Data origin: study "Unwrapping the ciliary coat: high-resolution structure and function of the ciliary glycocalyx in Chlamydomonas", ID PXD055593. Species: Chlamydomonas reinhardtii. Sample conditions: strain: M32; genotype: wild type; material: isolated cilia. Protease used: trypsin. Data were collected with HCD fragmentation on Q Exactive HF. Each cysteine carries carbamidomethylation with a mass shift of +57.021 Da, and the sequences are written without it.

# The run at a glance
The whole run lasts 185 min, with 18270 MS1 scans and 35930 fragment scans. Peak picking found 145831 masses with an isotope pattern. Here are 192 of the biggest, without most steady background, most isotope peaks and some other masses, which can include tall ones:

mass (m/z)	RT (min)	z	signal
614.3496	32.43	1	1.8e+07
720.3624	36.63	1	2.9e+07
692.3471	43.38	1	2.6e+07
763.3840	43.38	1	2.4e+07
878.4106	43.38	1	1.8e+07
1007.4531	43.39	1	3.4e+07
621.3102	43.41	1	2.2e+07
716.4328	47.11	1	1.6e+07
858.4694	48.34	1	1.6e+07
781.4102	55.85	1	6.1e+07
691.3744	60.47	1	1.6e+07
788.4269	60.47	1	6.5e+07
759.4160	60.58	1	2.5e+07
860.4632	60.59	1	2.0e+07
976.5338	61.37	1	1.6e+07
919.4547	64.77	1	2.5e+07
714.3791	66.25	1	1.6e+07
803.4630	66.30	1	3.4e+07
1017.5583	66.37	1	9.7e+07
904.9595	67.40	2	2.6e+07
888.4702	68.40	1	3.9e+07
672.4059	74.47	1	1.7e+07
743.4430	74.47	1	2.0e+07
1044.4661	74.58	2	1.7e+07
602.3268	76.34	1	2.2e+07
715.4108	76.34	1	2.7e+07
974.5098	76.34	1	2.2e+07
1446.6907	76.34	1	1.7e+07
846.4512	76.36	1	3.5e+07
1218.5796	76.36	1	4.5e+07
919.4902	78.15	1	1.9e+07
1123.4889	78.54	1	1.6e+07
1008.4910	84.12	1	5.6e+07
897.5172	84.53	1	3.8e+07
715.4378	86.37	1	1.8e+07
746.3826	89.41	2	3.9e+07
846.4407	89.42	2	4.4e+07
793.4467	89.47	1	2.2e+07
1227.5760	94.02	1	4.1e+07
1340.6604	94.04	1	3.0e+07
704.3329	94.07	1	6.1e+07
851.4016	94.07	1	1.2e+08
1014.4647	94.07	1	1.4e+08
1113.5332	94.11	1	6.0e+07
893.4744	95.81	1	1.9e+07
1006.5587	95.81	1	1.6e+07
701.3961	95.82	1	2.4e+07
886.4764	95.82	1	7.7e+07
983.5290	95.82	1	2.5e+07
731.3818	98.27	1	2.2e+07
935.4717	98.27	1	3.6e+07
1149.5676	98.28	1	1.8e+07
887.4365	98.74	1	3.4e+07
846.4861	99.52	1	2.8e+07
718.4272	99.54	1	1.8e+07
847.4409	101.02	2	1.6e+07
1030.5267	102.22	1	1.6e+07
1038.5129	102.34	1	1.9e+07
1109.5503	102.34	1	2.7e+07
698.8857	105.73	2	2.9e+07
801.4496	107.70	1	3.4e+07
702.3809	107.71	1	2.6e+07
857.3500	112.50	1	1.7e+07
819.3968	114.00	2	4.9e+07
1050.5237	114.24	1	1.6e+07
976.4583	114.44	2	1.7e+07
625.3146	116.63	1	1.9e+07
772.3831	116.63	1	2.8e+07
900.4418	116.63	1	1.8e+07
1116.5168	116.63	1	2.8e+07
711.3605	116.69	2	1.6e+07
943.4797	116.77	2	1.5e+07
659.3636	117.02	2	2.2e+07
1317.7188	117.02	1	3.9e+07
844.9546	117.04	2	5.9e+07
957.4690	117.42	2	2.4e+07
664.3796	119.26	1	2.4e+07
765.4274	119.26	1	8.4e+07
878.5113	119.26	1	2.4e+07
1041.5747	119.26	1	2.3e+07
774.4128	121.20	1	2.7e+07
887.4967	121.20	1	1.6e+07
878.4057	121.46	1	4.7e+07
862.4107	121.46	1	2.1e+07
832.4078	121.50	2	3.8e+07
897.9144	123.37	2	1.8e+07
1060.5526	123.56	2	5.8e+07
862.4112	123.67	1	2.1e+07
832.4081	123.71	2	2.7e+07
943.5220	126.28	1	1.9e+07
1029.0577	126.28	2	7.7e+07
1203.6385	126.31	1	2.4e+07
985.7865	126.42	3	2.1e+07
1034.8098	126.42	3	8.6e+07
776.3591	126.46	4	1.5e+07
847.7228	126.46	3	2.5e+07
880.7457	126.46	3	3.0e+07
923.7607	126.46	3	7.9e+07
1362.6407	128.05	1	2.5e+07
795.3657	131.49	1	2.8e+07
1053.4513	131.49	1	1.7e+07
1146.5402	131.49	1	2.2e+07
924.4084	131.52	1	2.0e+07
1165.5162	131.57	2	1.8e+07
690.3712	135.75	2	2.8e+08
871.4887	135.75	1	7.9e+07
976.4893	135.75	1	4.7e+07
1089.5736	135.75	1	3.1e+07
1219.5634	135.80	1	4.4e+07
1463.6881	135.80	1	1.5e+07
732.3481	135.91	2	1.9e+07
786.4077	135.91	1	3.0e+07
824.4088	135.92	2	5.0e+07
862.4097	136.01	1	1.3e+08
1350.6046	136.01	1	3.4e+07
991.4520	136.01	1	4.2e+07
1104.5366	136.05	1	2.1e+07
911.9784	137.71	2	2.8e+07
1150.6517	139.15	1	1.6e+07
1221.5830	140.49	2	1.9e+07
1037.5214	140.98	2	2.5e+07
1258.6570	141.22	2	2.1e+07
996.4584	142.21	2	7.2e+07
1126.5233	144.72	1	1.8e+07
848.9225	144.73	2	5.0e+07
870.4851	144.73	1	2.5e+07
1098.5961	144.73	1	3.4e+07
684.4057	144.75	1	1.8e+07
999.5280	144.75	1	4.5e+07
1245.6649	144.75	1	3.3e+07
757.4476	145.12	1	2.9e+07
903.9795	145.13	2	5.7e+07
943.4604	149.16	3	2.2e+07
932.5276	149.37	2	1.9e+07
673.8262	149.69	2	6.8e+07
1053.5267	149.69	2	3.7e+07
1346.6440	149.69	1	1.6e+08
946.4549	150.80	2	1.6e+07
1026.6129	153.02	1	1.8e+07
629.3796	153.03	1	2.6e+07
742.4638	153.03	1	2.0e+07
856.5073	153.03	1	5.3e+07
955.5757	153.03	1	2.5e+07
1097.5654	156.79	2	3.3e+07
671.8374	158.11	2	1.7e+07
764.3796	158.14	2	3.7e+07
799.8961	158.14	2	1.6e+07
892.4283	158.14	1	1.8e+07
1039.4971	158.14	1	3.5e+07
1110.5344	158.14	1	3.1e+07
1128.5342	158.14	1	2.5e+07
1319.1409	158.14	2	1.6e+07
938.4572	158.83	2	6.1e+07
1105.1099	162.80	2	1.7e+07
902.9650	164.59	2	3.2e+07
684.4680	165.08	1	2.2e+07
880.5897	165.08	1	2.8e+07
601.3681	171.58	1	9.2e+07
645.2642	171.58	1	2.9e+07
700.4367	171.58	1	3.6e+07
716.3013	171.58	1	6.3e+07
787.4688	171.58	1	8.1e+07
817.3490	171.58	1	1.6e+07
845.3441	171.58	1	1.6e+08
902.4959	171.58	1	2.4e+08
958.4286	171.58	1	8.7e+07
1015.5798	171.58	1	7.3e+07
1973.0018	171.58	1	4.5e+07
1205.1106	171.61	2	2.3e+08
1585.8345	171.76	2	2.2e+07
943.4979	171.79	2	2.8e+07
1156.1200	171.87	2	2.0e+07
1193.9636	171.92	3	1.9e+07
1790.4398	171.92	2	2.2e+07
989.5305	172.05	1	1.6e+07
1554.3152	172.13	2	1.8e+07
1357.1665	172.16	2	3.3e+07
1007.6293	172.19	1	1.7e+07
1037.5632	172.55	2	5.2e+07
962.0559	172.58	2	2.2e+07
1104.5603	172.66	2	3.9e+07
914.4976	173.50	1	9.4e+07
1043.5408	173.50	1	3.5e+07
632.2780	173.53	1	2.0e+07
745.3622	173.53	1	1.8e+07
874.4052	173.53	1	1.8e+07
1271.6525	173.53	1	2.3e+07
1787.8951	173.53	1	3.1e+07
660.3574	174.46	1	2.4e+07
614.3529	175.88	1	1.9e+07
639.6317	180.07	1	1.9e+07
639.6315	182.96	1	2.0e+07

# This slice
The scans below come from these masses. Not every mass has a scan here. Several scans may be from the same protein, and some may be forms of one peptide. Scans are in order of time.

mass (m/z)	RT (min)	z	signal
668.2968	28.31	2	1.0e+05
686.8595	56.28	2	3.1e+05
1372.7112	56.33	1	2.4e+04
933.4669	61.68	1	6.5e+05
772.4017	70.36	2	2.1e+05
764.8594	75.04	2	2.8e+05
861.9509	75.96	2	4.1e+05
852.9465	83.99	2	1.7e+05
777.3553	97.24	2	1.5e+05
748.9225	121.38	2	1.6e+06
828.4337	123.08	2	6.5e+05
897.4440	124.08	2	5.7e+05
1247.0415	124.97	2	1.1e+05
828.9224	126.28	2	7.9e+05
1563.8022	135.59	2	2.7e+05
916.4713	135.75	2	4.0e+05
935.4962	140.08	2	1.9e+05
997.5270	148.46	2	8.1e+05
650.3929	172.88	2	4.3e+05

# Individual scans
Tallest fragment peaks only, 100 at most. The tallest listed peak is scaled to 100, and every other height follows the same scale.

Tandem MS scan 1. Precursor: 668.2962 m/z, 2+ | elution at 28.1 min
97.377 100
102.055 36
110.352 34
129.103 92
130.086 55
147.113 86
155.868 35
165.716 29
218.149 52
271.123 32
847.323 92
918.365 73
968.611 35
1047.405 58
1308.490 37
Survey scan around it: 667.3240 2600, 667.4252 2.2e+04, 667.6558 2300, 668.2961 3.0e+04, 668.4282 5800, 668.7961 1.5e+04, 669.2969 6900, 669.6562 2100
Marked peaks: y1 +K (147.113), y2 +A (218.149), b7 (847.323), b8 +A (918.365), b9 +E (1047.405), y1-H2O (129.103), y1-NH3 (130.086), b2-NH3 (271.123), immonium E (102.055)
Proposed sequence: MRGEEEDAEAAK (probable)
From: Uncharacterized protein (CHLRE_11g482001v5, A0A2K3D8S7)

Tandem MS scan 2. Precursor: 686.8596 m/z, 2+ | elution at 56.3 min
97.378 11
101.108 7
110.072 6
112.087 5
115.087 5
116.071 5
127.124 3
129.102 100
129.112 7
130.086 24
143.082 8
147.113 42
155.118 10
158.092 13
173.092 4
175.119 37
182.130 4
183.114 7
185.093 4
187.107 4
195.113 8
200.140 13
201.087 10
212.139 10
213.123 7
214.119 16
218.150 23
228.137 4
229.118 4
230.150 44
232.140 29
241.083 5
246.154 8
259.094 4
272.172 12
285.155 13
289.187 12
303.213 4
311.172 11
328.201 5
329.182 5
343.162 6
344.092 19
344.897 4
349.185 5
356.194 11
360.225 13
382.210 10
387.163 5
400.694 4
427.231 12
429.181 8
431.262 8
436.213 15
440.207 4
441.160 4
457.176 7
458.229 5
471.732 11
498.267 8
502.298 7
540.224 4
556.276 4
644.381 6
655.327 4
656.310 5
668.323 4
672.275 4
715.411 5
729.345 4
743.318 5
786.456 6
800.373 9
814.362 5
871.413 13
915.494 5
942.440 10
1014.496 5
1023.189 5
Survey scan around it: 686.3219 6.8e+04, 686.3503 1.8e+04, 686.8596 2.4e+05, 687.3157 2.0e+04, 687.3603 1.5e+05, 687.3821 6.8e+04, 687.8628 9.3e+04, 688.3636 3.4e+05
Marked peaks: y1 +K (147.113), y2 +A (218.150), y3 +A (289.187), y4 +A (360.225), y5 +A (431.262), y6 +A (502.298), y8 +AA (644.381), y9 +A (715.411), y10 +A (786.456), y11 +E (915.494), b2 +KA (200.140), b3 +E (329.182), b4 +E (458.229), b7 +EAA (729.345), b8 +A (800.373), b8 2+ (400.694), b9 +A (871.413), b9 2+ (436.213), b10 2+ +A (471.732), y1-H2O (129.102), y1-NH3 (130.086), b2-H2O (182.130), b2-NH3 (183.114), b3-H2O (311.172), a1 (101.108), internal AAA (214.119), internal AAAA (285.155), internal EAAA (343.162)
Proposed sequence: KAEEEAAAAAAAAAK (secure)
From: Uncharacterized protein (CHLRE_11g482001v5, A0A2K3D8S7)

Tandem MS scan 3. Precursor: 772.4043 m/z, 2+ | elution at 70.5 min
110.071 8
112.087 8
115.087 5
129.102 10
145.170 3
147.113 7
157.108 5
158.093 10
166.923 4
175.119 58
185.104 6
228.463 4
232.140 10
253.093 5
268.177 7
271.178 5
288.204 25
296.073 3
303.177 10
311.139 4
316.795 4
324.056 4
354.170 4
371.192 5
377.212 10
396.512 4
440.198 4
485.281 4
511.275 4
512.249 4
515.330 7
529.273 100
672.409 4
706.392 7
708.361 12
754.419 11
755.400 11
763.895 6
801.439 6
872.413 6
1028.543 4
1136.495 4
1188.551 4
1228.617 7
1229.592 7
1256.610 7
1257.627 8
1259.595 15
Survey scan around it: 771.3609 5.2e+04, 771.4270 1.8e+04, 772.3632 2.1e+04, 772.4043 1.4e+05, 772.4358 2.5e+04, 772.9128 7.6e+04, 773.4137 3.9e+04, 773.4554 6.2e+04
Marked peaks: y1 +R (175.119), y2 +L (288.204), y6 (672.409), y7 +E (801.439), y10 +EEE (1188.551), y11 +A (1259.595), y12 2+ +R (708.361), b4 (485.281), b7 +EEE (872.413), b11 (1256.610), y1-H2O (157.108), y1-NH3 (158.093), y2-NH3 (271.178), b2-NH3 (268.177), a11 (1228.617), prec-NH3 2+ (763.895), immonium R-NH3 (112.087)
Proposed sequence: KRAEEEELAAELR (probable)
From: Uncharacterized protein (CHLRE_11g482001v5, A0A2K3D8S7)

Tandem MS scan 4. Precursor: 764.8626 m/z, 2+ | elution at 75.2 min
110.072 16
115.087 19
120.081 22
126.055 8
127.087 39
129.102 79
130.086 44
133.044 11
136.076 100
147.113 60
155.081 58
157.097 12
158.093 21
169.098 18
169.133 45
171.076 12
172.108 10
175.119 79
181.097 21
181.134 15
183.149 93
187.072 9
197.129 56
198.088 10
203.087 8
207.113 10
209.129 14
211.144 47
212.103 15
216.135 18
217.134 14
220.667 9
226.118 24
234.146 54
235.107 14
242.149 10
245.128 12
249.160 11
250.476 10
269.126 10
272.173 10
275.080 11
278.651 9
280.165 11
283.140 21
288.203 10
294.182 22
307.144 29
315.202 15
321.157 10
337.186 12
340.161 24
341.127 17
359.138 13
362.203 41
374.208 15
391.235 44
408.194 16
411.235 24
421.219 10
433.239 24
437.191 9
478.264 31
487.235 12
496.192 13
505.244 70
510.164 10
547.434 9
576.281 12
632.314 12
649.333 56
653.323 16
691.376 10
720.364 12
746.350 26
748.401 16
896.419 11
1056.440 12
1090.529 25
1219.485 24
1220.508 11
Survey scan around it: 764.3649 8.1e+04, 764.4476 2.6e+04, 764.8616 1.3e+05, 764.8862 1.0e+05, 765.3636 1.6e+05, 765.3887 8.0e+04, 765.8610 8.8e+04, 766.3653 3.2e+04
Marked peaks: y1 +K (147.113), y2 +S (234.146), y4 +GA (362.203), y5 +A (433.239), y7 +GY (653.323), y9 +NE (896.419), y10 +C (1056.440), b2 +VP (197.129), y1-H2O (129.102), y1-NH3 (130.086), y2-H2O (216.135), a2 (169.133), internal PLY (374.208), immonium C(cam) (133.044), immonium Y (136.076)
Proposed sequence: VPLYCNEGYAGASK (secure)
From: Intraflagellar transport protein 121 (CHLRE_11g475000v5, A8JFR3)
Another precursor seems to contribute: GPAGGVGGGGGGGGGVSPFK, charge 2, m/z 764.88; its peaks: b2 (155.081), b3 (226.118), b4 (283.140), y2 (294.182), b5 (340.161), y3 (391.235), y4 (478.264), y7 (691.376), y8 (748.401), y14 (1090.529)

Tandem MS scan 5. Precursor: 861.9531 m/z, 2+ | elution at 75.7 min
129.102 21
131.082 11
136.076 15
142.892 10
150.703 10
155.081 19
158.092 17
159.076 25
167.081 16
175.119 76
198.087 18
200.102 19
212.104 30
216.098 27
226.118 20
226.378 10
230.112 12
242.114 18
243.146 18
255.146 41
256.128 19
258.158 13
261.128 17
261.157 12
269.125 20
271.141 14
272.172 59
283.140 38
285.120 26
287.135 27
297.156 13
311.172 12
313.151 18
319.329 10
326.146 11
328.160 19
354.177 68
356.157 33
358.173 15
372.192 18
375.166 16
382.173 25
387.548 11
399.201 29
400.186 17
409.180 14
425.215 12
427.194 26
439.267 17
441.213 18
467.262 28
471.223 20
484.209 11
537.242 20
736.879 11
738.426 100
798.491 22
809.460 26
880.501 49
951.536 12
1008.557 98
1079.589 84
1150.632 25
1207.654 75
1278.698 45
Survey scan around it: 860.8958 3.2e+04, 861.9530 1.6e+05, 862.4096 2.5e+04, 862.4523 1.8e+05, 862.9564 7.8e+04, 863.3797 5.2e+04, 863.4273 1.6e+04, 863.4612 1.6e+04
Marked peaks: y1 +R (175.119), y2 +P (272.172), y8 (738.426), y9 +A (809.460), y10 +A (880.501), y11 +A (951.536), y12 +G (1008.557), y13 +A (1079.589), y14 +A (1150.632), y15 +G (1207.654), y16 +A (1278.698), b2 +AS (159.076), b3 +A (230.112), y1-NH3 (158.092), y2-NH3 (255.146), y4-NH3 (439.267), b3-H2O (212.104), b5-H2O (356.157), b6-H2O (427.194), a2 (131.082), internal PG (155.081), internal ASG-H2O (198.087), internal GAA (200.102), internal ASG (216.098), internal APG (226.118), internal AAGA (271.141), internal APGG (283.140), internal ASGA (287.135), internal AAPG (297.156), internal AAAP (311.172), internal PGGAA (354.177), internal PGGAAL (467.262)
Proposed sequence: ASASGAAGAAGAAAPGGAALPR (secure)
From: Uncharacterized protein (CHLRE_11g482001v5, A0A2K3D8S7)

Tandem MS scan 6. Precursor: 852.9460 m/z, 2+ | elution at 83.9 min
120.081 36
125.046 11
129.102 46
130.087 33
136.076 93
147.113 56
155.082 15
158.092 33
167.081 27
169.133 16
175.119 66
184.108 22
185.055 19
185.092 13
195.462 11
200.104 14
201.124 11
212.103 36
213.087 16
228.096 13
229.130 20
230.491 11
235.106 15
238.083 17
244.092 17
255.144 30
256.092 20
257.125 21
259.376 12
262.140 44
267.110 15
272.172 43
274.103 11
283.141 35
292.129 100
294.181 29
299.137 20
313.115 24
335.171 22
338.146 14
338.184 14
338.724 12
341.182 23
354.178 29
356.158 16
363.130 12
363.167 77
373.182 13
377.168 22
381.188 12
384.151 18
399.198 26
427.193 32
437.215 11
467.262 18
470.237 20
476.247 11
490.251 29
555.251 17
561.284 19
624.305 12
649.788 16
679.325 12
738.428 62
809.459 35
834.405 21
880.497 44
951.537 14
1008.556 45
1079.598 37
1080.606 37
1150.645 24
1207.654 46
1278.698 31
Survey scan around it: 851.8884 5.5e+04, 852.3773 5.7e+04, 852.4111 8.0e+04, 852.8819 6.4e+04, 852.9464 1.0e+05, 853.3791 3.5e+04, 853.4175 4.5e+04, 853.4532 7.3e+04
Relative to scan 5, the neutral mass is about 18.01 Da lighter. Recurring here: scan 5's y9, y10, y11, y12, y13, y14, y15 and y16.
Marked peaks: y1 +R (175.119), y2 +P (272.172), y8 (738.428), y9 +A (809.459), y10 +A (880.497), y11 +A (951.537), y12 +G (1008.556), y13 +A (1079.598), y14 +A (1150.645), y15 +G (1207.654), y16 +A (1278.698), b4 (299.137), b5 +G (356.158), b6 +A (427.193), b8 +AG (555.251), y1-NH3 (158.092), y2-NH3 (255.144), b3-H2O (212.103), b5-H2O (338.146), b10-H2O (679.325), a6 (399.198), internal GAA (200.104), internal SAS(-18.01) (228.096), internal GAAG (257.125), internal APGG (283.141), internal PGGAA (354.178), internal PGGAAL (467.262), y13 isotope (1080.606)
Proposed sequence: ASAS(-18.01)GAAGAAGAAAPGGAALPR (uncertain) / AS(-18.01)ASGAAGAAGAAAPGGAALPR (outside chance)
Positional isomers that this scan does not fully resolve.
From: Uncharacterized protein (CHLRE_11g482001v5, A0A2K3D8S7)

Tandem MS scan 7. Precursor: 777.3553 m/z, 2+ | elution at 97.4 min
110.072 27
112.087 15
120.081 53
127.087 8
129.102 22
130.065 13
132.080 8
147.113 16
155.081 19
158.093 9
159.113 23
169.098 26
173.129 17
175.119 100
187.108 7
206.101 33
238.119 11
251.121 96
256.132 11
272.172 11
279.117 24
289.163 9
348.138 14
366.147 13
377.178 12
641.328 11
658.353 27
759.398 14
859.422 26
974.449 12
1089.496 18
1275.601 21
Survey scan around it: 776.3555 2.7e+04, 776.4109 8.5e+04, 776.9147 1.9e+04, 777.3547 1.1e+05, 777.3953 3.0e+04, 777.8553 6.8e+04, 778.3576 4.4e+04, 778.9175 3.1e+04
Marked peaks: y1 +R (175.119), y3 +SD (377.178), y6 +PAL (658.353), y8 +SN (859.422), y9 +D (974.449), y10 +D (1089.496), y12 +SV (1275.601), b2 +MF (279.117), b3 +S (366.147), y1-NH3 (158.093), y6-NH3 (641.328), b3-H2O (348.138), a2 (251.121), internal SV-CO (159.113), internal PA (169.098), internal SV (187.108), immonium R-NH3 (112.087), immonium F (120.081)
Proposed sequence: MFSVDDSNPALSDR (secure)
From: Intraflagellar transport protein 121 (CHLRE_11g475000v5, A8JFR3)

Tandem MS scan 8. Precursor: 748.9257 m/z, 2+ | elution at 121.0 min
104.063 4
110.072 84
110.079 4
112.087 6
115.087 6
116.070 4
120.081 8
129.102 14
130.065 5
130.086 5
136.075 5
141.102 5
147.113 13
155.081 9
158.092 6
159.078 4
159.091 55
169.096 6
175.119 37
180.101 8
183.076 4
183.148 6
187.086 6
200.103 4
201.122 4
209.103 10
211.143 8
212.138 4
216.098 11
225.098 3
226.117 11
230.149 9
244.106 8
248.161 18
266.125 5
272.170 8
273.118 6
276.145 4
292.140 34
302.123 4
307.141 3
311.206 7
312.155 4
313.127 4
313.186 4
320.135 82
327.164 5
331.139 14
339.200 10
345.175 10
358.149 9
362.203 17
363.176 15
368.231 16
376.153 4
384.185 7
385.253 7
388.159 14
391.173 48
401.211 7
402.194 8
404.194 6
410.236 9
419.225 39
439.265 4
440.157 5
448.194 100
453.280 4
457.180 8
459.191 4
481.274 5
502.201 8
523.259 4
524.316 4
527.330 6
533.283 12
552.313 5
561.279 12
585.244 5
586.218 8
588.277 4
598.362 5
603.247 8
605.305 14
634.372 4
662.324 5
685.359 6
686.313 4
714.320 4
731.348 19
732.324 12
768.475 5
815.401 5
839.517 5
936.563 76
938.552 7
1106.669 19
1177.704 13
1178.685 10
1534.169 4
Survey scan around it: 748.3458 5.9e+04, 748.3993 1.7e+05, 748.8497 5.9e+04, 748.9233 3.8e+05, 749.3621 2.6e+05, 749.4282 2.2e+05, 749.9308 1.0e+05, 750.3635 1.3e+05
Marked peaks: y1 +R (175.119), y3 +PL (385.253), y5 +AA (527.330), y6 +A (598.362), y8 +GL (768.475), y9 +A (839.517), y10 +P (936.563), y12 +GL (1106.669), y13 +A (1177.704), b2 +(-17.03)-QA (183.076), b3 +H (320.135), b4 +A (391.173), b5 +G (448.194), b6 +L (561.279), y1-NH3 (158.092), y3-NH3 (368.231), y4-NH3 (439.265), b3-H2O (302.123), a2 (155.081), a3 (292.140), a4 (363.176), a6 (533.283), internal PA-CO (141.102), internal PA (169.096), internal LP-CO (183.148), internal AH (209.103), internal LP (211.143), internal PAG (226.117), internal HAG (266.125), internal AGLA (313.186), internal AGLP (339.200), internal PAGLAA (481.274), immonium H (110.072), immonium R-NH3 (112.087)
Proposed sequence: (-17.03)-QAHAGLPAGLAAAPLR (secure)
From: Uncharacterized protein (CHLRE_11g482001v5, A0A2K3D8S7)

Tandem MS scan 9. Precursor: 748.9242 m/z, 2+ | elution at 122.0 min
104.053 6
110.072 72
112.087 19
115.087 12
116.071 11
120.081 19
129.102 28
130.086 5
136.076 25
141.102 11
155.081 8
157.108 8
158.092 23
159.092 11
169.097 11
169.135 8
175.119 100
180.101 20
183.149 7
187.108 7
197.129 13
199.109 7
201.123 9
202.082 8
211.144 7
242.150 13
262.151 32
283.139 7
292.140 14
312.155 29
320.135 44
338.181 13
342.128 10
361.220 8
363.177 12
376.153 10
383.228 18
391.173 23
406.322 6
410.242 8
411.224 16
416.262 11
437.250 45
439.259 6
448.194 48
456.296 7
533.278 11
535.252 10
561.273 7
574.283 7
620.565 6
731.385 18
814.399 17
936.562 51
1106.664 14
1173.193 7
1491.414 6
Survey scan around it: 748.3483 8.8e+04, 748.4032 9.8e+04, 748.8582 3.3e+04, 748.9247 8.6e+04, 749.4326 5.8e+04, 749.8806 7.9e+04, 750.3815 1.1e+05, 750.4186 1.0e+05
Same precursor as scan 8. Recurring here: that scan's b3, b4, b5, b6, y1, y10 and y12.
Marked peaks: y1 +R (175.119), y4 +APL (456.296), y10 (936.562), y12 +GL (1106.664), b3 +(-17.03)-QAH (320.135), b4 +A (391.173), b5 +G (448.194), b6 +L (561.273), y1-H2O (157.108), y1-NH3 (158.092), a2 (155.081), a3 (292.140), a4 (363.177), internal PA-CO (141.102), internal PA (169.097), internal LP-CO (183.149), internal LP (211.144), internal AGL (242.150), internal PAGLA (410.242), immonium H (110.072), immonium R-NH3 (112.087)
Proposed sequence: (-17.03)-QAHAGLPAGLAAAPLR (probable)
From: Uncharacterized protein (CHLRE_11g482001v5, A0A2K3D8S7)

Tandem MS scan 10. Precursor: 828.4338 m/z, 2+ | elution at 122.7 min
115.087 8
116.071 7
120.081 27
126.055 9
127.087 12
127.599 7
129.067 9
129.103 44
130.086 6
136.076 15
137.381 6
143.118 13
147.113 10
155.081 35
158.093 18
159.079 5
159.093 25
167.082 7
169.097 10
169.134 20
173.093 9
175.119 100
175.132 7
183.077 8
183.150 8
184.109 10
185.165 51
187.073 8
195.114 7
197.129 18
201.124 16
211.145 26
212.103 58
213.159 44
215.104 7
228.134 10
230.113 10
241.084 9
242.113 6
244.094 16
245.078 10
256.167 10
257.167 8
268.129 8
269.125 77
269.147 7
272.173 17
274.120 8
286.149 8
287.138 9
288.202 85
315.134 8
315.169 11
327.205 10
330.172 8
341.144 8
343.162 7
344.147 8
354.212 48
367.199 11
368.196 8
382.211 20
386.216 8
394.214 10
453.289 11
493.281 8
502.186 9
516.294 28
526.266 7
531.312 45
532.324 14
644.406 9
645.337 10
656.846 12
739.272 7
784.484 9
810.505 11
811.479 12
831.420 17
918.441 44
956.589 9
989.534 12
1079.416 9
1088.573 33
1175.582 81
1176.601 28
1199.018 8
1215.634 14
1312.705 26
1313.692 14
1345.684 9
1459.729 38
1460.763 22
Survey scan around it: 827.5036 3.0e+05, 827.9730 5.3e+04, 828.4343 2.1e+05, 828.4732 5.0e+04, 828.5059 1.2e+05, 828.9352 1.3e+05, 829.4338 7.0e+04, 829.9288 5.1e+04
Marked peaks: y1 +R (175.119), y2 +L (288.202), y5 +GNG (516.294), y6 +E (645.337), y7 +W (831.420), y8 +S (918.441), y11 +SGI (1175.582), y13 +GI (1345.684), y15 +GG (1459.729), b2 +VP (197.129), b5 +GGG (368.196), y1-NH3 (158.093), a2 (169.134), internal PGG (212.103), internal GGI (228.134), internal PGGG (269.125), internal GGIS (315.169), internal PGGGI (382.211), immonium W (159.093)
Proposed sequence: VPGGGISGISWEGNGLR (secure)
From: Intraflagellar transport protein 121 (CHLRE_11g475000v5, A8JFR3)

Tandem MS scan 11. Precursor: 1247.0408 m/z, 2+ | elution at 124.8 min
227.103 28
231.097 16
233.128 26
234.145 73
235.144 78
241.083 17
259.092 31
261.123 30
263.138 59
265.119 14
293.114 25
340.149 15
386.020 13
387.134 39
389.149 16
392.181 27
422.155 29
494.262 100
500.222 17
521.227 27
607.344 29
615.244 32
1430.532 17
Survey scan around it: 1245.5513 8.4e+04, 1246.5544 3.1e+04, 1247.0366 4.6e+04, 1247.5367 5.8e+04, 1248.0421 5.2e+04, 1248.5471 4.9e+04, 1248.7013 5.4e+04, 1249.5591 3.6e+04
Marked peaks: y2 +SK (234.145), y4 +PY (494.262), y5 +L (607.344), b2 +VY (263.138), b3 +E (392.181), b4 +E (521.227), a2 (235.144), internal PE (227.103), internal EE-CO (231.097), internal YP-CO (233.128), internal EE-H2O (241.083), internal EE (259.092), internal YP (261.123), internal YE-CO (265.119), internal YE (293.114), internal PEC (387.134), internal CLD (389.149), internal YEE (422.155), internal PECLD (615.244)
Proposed sequence: VYEEVDGDSDYPECLDLPYSK (probable)
From: Uncharacterized protein (CHLRE_11g482001v5, A0A2K3D8S7)

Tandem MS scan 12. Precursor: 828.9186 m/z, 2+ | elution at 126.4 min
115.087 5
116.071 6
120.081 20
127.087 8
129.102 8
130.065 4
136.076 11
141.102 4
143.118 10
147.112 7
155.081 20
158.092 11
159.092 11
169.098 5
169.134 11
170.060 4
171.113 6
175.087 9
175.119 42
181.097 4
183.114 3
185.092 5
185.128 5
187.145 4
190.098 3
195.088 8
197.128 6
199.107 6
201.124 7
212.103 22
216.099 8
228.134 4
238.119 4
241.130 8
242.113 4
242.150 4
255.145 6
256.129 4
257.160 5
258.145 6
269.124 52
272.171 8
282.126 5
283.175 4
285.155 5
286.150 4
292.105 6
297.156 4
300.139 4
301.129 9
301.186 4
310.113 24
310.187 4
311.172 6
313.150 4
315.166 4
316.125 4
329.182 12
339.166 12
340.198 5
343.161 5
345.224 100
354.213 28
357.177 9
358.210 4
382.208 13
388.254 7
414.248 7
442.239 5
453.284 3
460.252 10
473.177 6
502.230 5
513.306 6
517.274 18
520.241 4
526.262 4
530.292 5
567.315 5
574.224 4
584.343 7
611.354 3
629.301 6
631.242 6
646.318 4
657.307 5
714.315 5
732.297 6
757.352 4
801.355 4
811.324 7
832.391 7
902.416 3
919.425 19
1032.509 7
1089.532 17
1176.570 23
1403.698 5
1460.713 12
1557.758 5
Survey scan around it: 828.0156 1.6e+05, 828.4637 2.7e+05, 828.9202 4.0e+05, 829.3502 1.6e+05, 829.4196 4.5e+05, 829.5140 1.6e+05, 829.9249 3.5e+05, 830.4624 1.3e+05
Compared with scan 10, this peptide measures about 0.97 Da heavier. Recurring here: that scan's b2 and y1. Moved by the same mass: scan 10's y5 to 517.274, y6 to 646.318, y7 to 832.391, y8 to 919.425, y11 to 1176.570.
Marked peaks: y1 +R (175.119), y3 +GL (345.224), y4 +N(+0.98) (460.252), y5 +G (517.274), y6 +E (646.318), y7 +W (832.391), y8 +S (919.425), y9 +I (1032.509), y10 +G (1089.532), y11 +S (1176.570), y14 +GGI (1403.698), y15 +G (1460.713), y16 +P (1557.758), b2 +VP (197.128), b4 +GG (311.172), y1-NH3 (158.092), y4-H2O (442.239), a2 (169.134), a4 (283.175), internal PGG (212.103), internal GGI (228.134), internal GIS (258.145), internal PGGG (269.124), internal GGGI (285.155), internal GGIS (315.166), internal GN(+0.98)GL (343.161), internal PGGGI (382.208), immonium W (159.092)
Proposed sequence: VPGGGISGISWEGN(+0.98)GLR (secure)
From: Intraflagellar transport protein 121 (CHLRE_11g475000v5, A8JFR3)

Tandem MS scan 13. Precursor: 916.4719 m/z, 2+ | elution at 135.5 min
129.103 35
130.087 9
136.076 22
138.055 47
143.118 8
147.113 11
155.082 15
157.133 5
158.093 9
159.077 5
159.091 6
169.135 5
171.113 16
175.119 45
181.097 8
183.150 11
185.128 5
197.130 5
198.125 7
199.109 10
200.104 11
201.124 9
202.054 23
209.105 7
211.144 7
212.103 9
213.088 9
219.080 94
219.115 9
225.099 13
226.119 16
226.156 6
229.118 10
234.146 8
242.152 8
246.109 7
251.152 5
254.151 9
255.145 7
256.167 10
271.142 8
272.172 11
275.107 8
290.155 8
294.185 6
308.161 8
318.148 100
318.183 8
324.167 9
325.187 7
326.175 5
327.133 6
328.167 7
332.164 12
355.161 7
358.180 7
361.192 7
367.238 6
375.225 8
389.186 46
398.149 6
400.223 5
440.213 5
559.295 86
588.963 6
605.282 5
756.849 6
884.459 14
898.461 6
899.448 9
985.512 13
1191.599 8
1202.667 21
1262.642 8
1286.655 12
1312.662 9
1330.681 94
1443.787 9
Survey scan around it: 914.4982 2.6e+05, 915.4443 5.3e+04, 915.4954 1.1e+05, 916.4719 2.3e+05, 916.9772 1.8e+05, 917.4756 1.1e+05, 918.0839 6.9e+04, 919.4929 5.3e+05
Marked peaks: y1 +R (175.119), y7 (559.295), y10 +PID (884.459), y11 +T (985.512), b2 +AM(+15.99) (219.080), b3 +V (318.148), b4 +A (389.186), b13 (1330.681), y1-NH3 (158.093), b2-CH4SO (155.082), b3-CH4SO (254.151), b4-CH4SO (325.187), b13-H2O (1312.662), a3 (290.155), a4 (361.192), internal VA-CO (143.118), internal AI-CO (157.133), internal VA (171.113), internal PT-H2O (181.097), internal IP-CO (183.150), internal AI (185.128), internal PT (199.109), internal GAA (200.104), internal ID-CO (201.124), internal IP (211.144), internal ID (229.118)
Proposed sequence: AM(+15.99)VAIPTFTPIDGAAGGAR (probable)
From: Uncharacterized protein (CHLRE_11g482001v5, A0A2K3D8S7)

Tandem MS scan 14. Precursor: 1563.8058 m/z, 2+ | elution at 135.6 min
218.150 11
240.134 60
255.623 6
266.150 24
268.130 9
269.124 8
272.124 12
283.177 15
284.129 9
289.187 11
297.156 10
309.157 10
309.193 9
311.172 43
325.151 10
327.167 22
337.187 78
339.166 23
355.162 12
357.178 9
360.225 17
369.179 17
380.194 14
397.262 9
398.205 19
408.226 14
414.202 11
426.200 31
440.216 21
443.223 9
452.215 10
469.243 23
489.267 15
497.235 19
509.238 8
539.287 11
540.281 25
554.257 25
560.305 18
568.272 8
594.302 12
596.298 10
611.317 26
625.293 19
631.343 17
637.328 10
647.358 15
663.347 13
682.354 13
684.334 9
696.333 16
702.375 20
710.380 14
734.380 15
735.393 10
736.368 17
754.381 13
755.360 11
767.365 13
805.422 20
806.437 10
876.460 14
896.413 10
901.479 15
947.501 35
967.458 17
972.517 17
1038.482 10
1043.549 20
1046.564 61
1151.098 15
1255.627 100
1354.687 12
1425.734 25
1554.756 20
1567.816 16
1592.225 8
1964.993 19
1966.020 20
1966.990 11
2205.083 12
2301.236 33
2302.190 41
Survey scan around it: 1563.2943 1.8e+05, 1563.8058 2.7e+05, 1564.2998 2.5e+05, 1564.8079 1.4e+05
Marked peaks: y2 +AK (218.150), y3 +A (289.187), y4 +A (360.225), y5 +E (489.267), y6 +A (560.305), y7 +A (631.343), y8 +A (702.375), y10 +AQ (901.479), y11 +A (972.517), y12 +A (1043.549), y14 +PD (1255.627), y15 +V (1354.687), y16 +A (1425.734), y18 +AA (1567.816), y22 (1964.993), y26 2+ (1151.098), b4 (357.178), b9 (754.381), b3-H2O (268.130), b4-H2O (339.166), b5-H2O (426.200), b6-H2O (497.235), b9-H2O (736.368), internal APA (240.134), internal APP (266.150), internal AAE (272.124), internal PTQ-H2O (309.157), internal APAA (311.172), internal PTQ (327.167), internal AAPP (337.187), internal PDAA (355.162), internal APTQ (398.205), internal PAAAP (408.226), internal PTQAA (469.243), internal PTQAAA (540.281), internal PDAAAQ (554.257)
Proposed sequence: EVGASAPAAAPPAAPTQAAAAVPDAAAQAAAEAAAK as its M+1 isotope (favoured) / EVGASAPAAAPPAAPTQ(+0.98)AAAAVPDAAAQAAAEAAAK (outside chance)
The 1 Da shift has two readings: isotope or deamidation.
From: Uncharacterized protein (CHLRE_11g482001v5, A0A2K3D8S7)

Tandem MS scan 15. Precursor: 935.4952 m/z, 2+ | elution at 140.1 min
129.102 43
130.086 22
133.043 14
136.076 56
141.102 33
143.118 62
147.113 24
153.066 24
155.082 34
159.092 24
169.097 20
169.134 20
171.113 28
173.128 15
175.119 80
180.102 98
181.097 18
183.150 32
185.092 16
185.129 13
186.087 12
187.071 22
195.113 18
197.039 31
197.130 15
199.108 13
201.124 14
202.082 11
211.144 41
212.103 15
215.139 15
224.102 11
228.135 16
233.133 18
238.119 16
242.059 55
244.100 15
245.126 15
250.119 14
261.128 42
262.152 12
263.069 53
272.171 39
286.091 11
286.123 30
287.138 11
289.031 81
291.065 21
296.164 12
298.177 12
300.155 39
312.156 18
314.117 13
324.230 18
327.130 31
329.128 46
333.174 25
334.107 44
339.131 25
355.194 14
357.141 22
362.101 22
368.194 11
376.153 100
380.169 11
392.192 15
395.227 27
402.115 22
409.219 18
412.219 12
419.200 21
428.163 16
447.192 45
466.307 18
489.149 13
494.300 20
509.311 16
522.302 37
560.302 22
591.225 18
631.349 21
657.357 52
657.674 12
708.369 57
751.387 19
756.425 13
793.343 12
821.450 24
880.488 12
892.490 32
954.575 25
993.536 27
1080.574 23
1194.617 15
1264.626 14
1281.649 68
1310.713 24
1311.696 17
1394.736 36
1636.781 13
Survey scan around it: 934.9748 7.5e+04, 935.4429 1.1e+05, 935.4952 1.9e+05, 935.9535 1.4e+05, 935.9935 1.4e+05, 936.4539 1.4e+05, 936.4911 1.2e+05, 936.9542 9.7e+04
Marked peaks: y1 +K (147.113), y3 +GE (333.174), y5 +NI (560.302), y6 +A (631.349), y9 +PLL (954.575), y13 (1310.713), b2 +LM(+15.99) (261.128), b3 +D (376.153), b4 +A (447.192), y1-H2O (129.102), y1-NH3 (130.086), b2-CH4SO (197.130), b3-CH4SO (312.156), a2 (233.133)
Proposed sequence: LM(+15.99)DALPDGSPLLANIGEK (probable)
From: Intraflagellar transport protein 121 (CHLRE_11g475000v5, A8JFR3)

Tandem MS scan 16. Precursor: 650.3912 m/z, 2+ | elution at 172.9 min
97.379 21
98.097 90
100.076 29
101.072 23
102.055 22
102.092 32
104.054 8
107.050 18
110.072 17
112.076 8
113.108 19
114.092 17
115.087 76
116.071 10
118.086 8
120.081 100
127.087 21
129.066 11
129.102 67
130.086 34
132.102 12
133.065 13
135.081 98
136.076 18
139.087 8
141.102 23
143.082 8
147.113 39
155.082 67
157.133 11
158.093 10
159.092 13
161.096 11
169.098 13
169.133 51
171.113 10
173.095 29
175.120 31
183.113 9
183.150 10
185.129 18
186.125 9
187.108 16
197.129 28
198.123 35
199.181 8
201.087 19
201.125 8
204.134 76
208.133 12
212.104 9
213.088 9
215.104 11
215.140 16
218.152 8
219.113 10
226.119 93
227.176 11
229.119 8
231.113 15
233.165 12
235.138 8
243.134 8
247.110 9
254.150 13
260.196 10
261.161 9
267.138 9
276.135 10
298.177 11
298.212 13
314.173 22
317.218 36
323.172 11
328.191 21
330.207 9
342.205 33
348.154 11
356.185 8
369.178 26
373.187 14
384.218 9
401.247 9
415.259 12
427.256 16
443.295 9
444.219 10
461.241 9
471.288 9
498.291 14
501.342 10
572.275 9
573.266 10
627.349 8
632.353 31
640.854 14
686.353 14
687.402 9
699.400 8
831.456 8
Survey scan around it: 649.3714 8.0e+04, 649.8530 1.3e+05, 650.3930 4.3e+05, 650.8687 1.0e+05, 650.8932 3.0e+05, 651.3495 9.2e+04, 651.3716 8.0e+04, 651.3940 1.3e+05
Marked peaks: y1 +K (147.113), y2 +G (204.134), y3 +L (317.218), y5 +AL (501.342), b2 +PQ (226.119), b3 +F (373.187), b4 +A (444.219), b5 +E (573.266), b6 +L (686.353), y1-H2O (129.102), y1-NH3 (130.086), y2-H2O (186.125), y2-NH3 (187.108), a2 (198.123), internal LLA (298.212), internal AEL (314.173), internal FAE (348.154), internal AELL (427.256), internal FAEL (461.241), immonium Q (101.072), immonium E (102.055), immonium F (120.081)
Proposed sequence: PQFAELLALLGK (secure)
From: Uncharacterized protein (CHLRE_11g482001v5, A0A2K3D8S7)

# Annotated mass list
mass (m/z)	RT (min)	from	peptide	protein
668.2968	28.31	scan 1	MRGEEEDAEAAK	Uncharacterized protein (A0A2K3D8S7)
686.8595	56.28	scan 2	KAEEEAAAAAAAAAK	Uncharacterized protein (A0A2K3D8S7)
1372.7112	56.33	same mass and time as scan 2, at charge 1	KAEEEAAAAAAAAAK	Uncharacterized protein (A0A2K3D8S7)
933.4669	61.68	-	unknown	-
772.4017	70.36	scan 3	KRAEEEELAAELR	Uncharacterized protein (A0A2K3D8S7)
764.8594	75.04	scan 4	VPLYCNEGYAGASK	Intraflagellar transport protein 121 (A8JFR3)
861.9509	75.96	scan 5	ASASGAAGAAGAAAPGGAALPR	Uncharacterized protein (A0A2K3D8S7)
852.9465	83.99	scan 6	ASAS(-18.01)GAAGAAGAAAPGGAALPR (site uncertain)	Uncharacterized protein (A0A2K3D8S7)
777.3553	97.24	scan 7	MFSVDDSNPALSDR	Intraflagellar transport protein 121 (A8JFR3)
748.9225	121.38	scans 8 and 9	(-17.03)-QAHAGLPAGLAAAPLR	Uncharacterized protein (A0A2K3D8S7)
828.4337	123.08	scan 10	VPGGGISGISWEGNGLR	Intraflagellar transport protein 121 (A8JFR3)
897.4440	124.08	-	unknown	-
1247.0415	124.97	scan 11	VYEEVDGDSDYPECLDLPYSK	Uncharacterized protein (A0A2K3D8S7)
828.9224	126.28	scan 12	VPGGGISGISWEGN(+0.98)GLR	Intraflagellar transport protein 121 (A8JFR3)
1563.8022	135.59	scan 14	EVGASAPAAAPPAAPTQAAAAVPDAAAQAAAEAAAK as its M+1 isotope (uncertain)	Uncharacterized protein (A0A2K3D8S7)
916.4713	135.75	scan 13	AM(+15.99)VAIPTFTPIDGAAGGAR	Uncharacterized protein (A0A2K3D8S7)
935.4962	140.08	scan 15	LM(+15.99)DALPDGSPLLANIGEK	Intraflagellar transport protein 121 (A8JFR3)
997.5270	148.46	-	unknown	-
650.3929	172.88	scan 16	PQFAELLALLGK	Uncharacterized protein (A0A2K3D8S7)

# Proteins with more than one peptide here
- Scans 1, 2, 3, 5, 6, 8, 9, 11, 13, 14 and 16: 9 peptides of Uncharacterized protein (CHLRE_11g482001v5, A0A2K3D8S7). These scans cover residues 44-79, 109-123, 134-145, 219-231, 299-314, 329-349, 383-394 and 433-473 of its 1101 residues.
- Scans 4, 7, 10, 12 and 15: 4 peptides of Intraflagellar transport protein 121 (CHLRE_11g475000v5, A8JFR3). These scans cover residues 195-208, 305-321, 470-483 and 837-854 of its 1224 residues.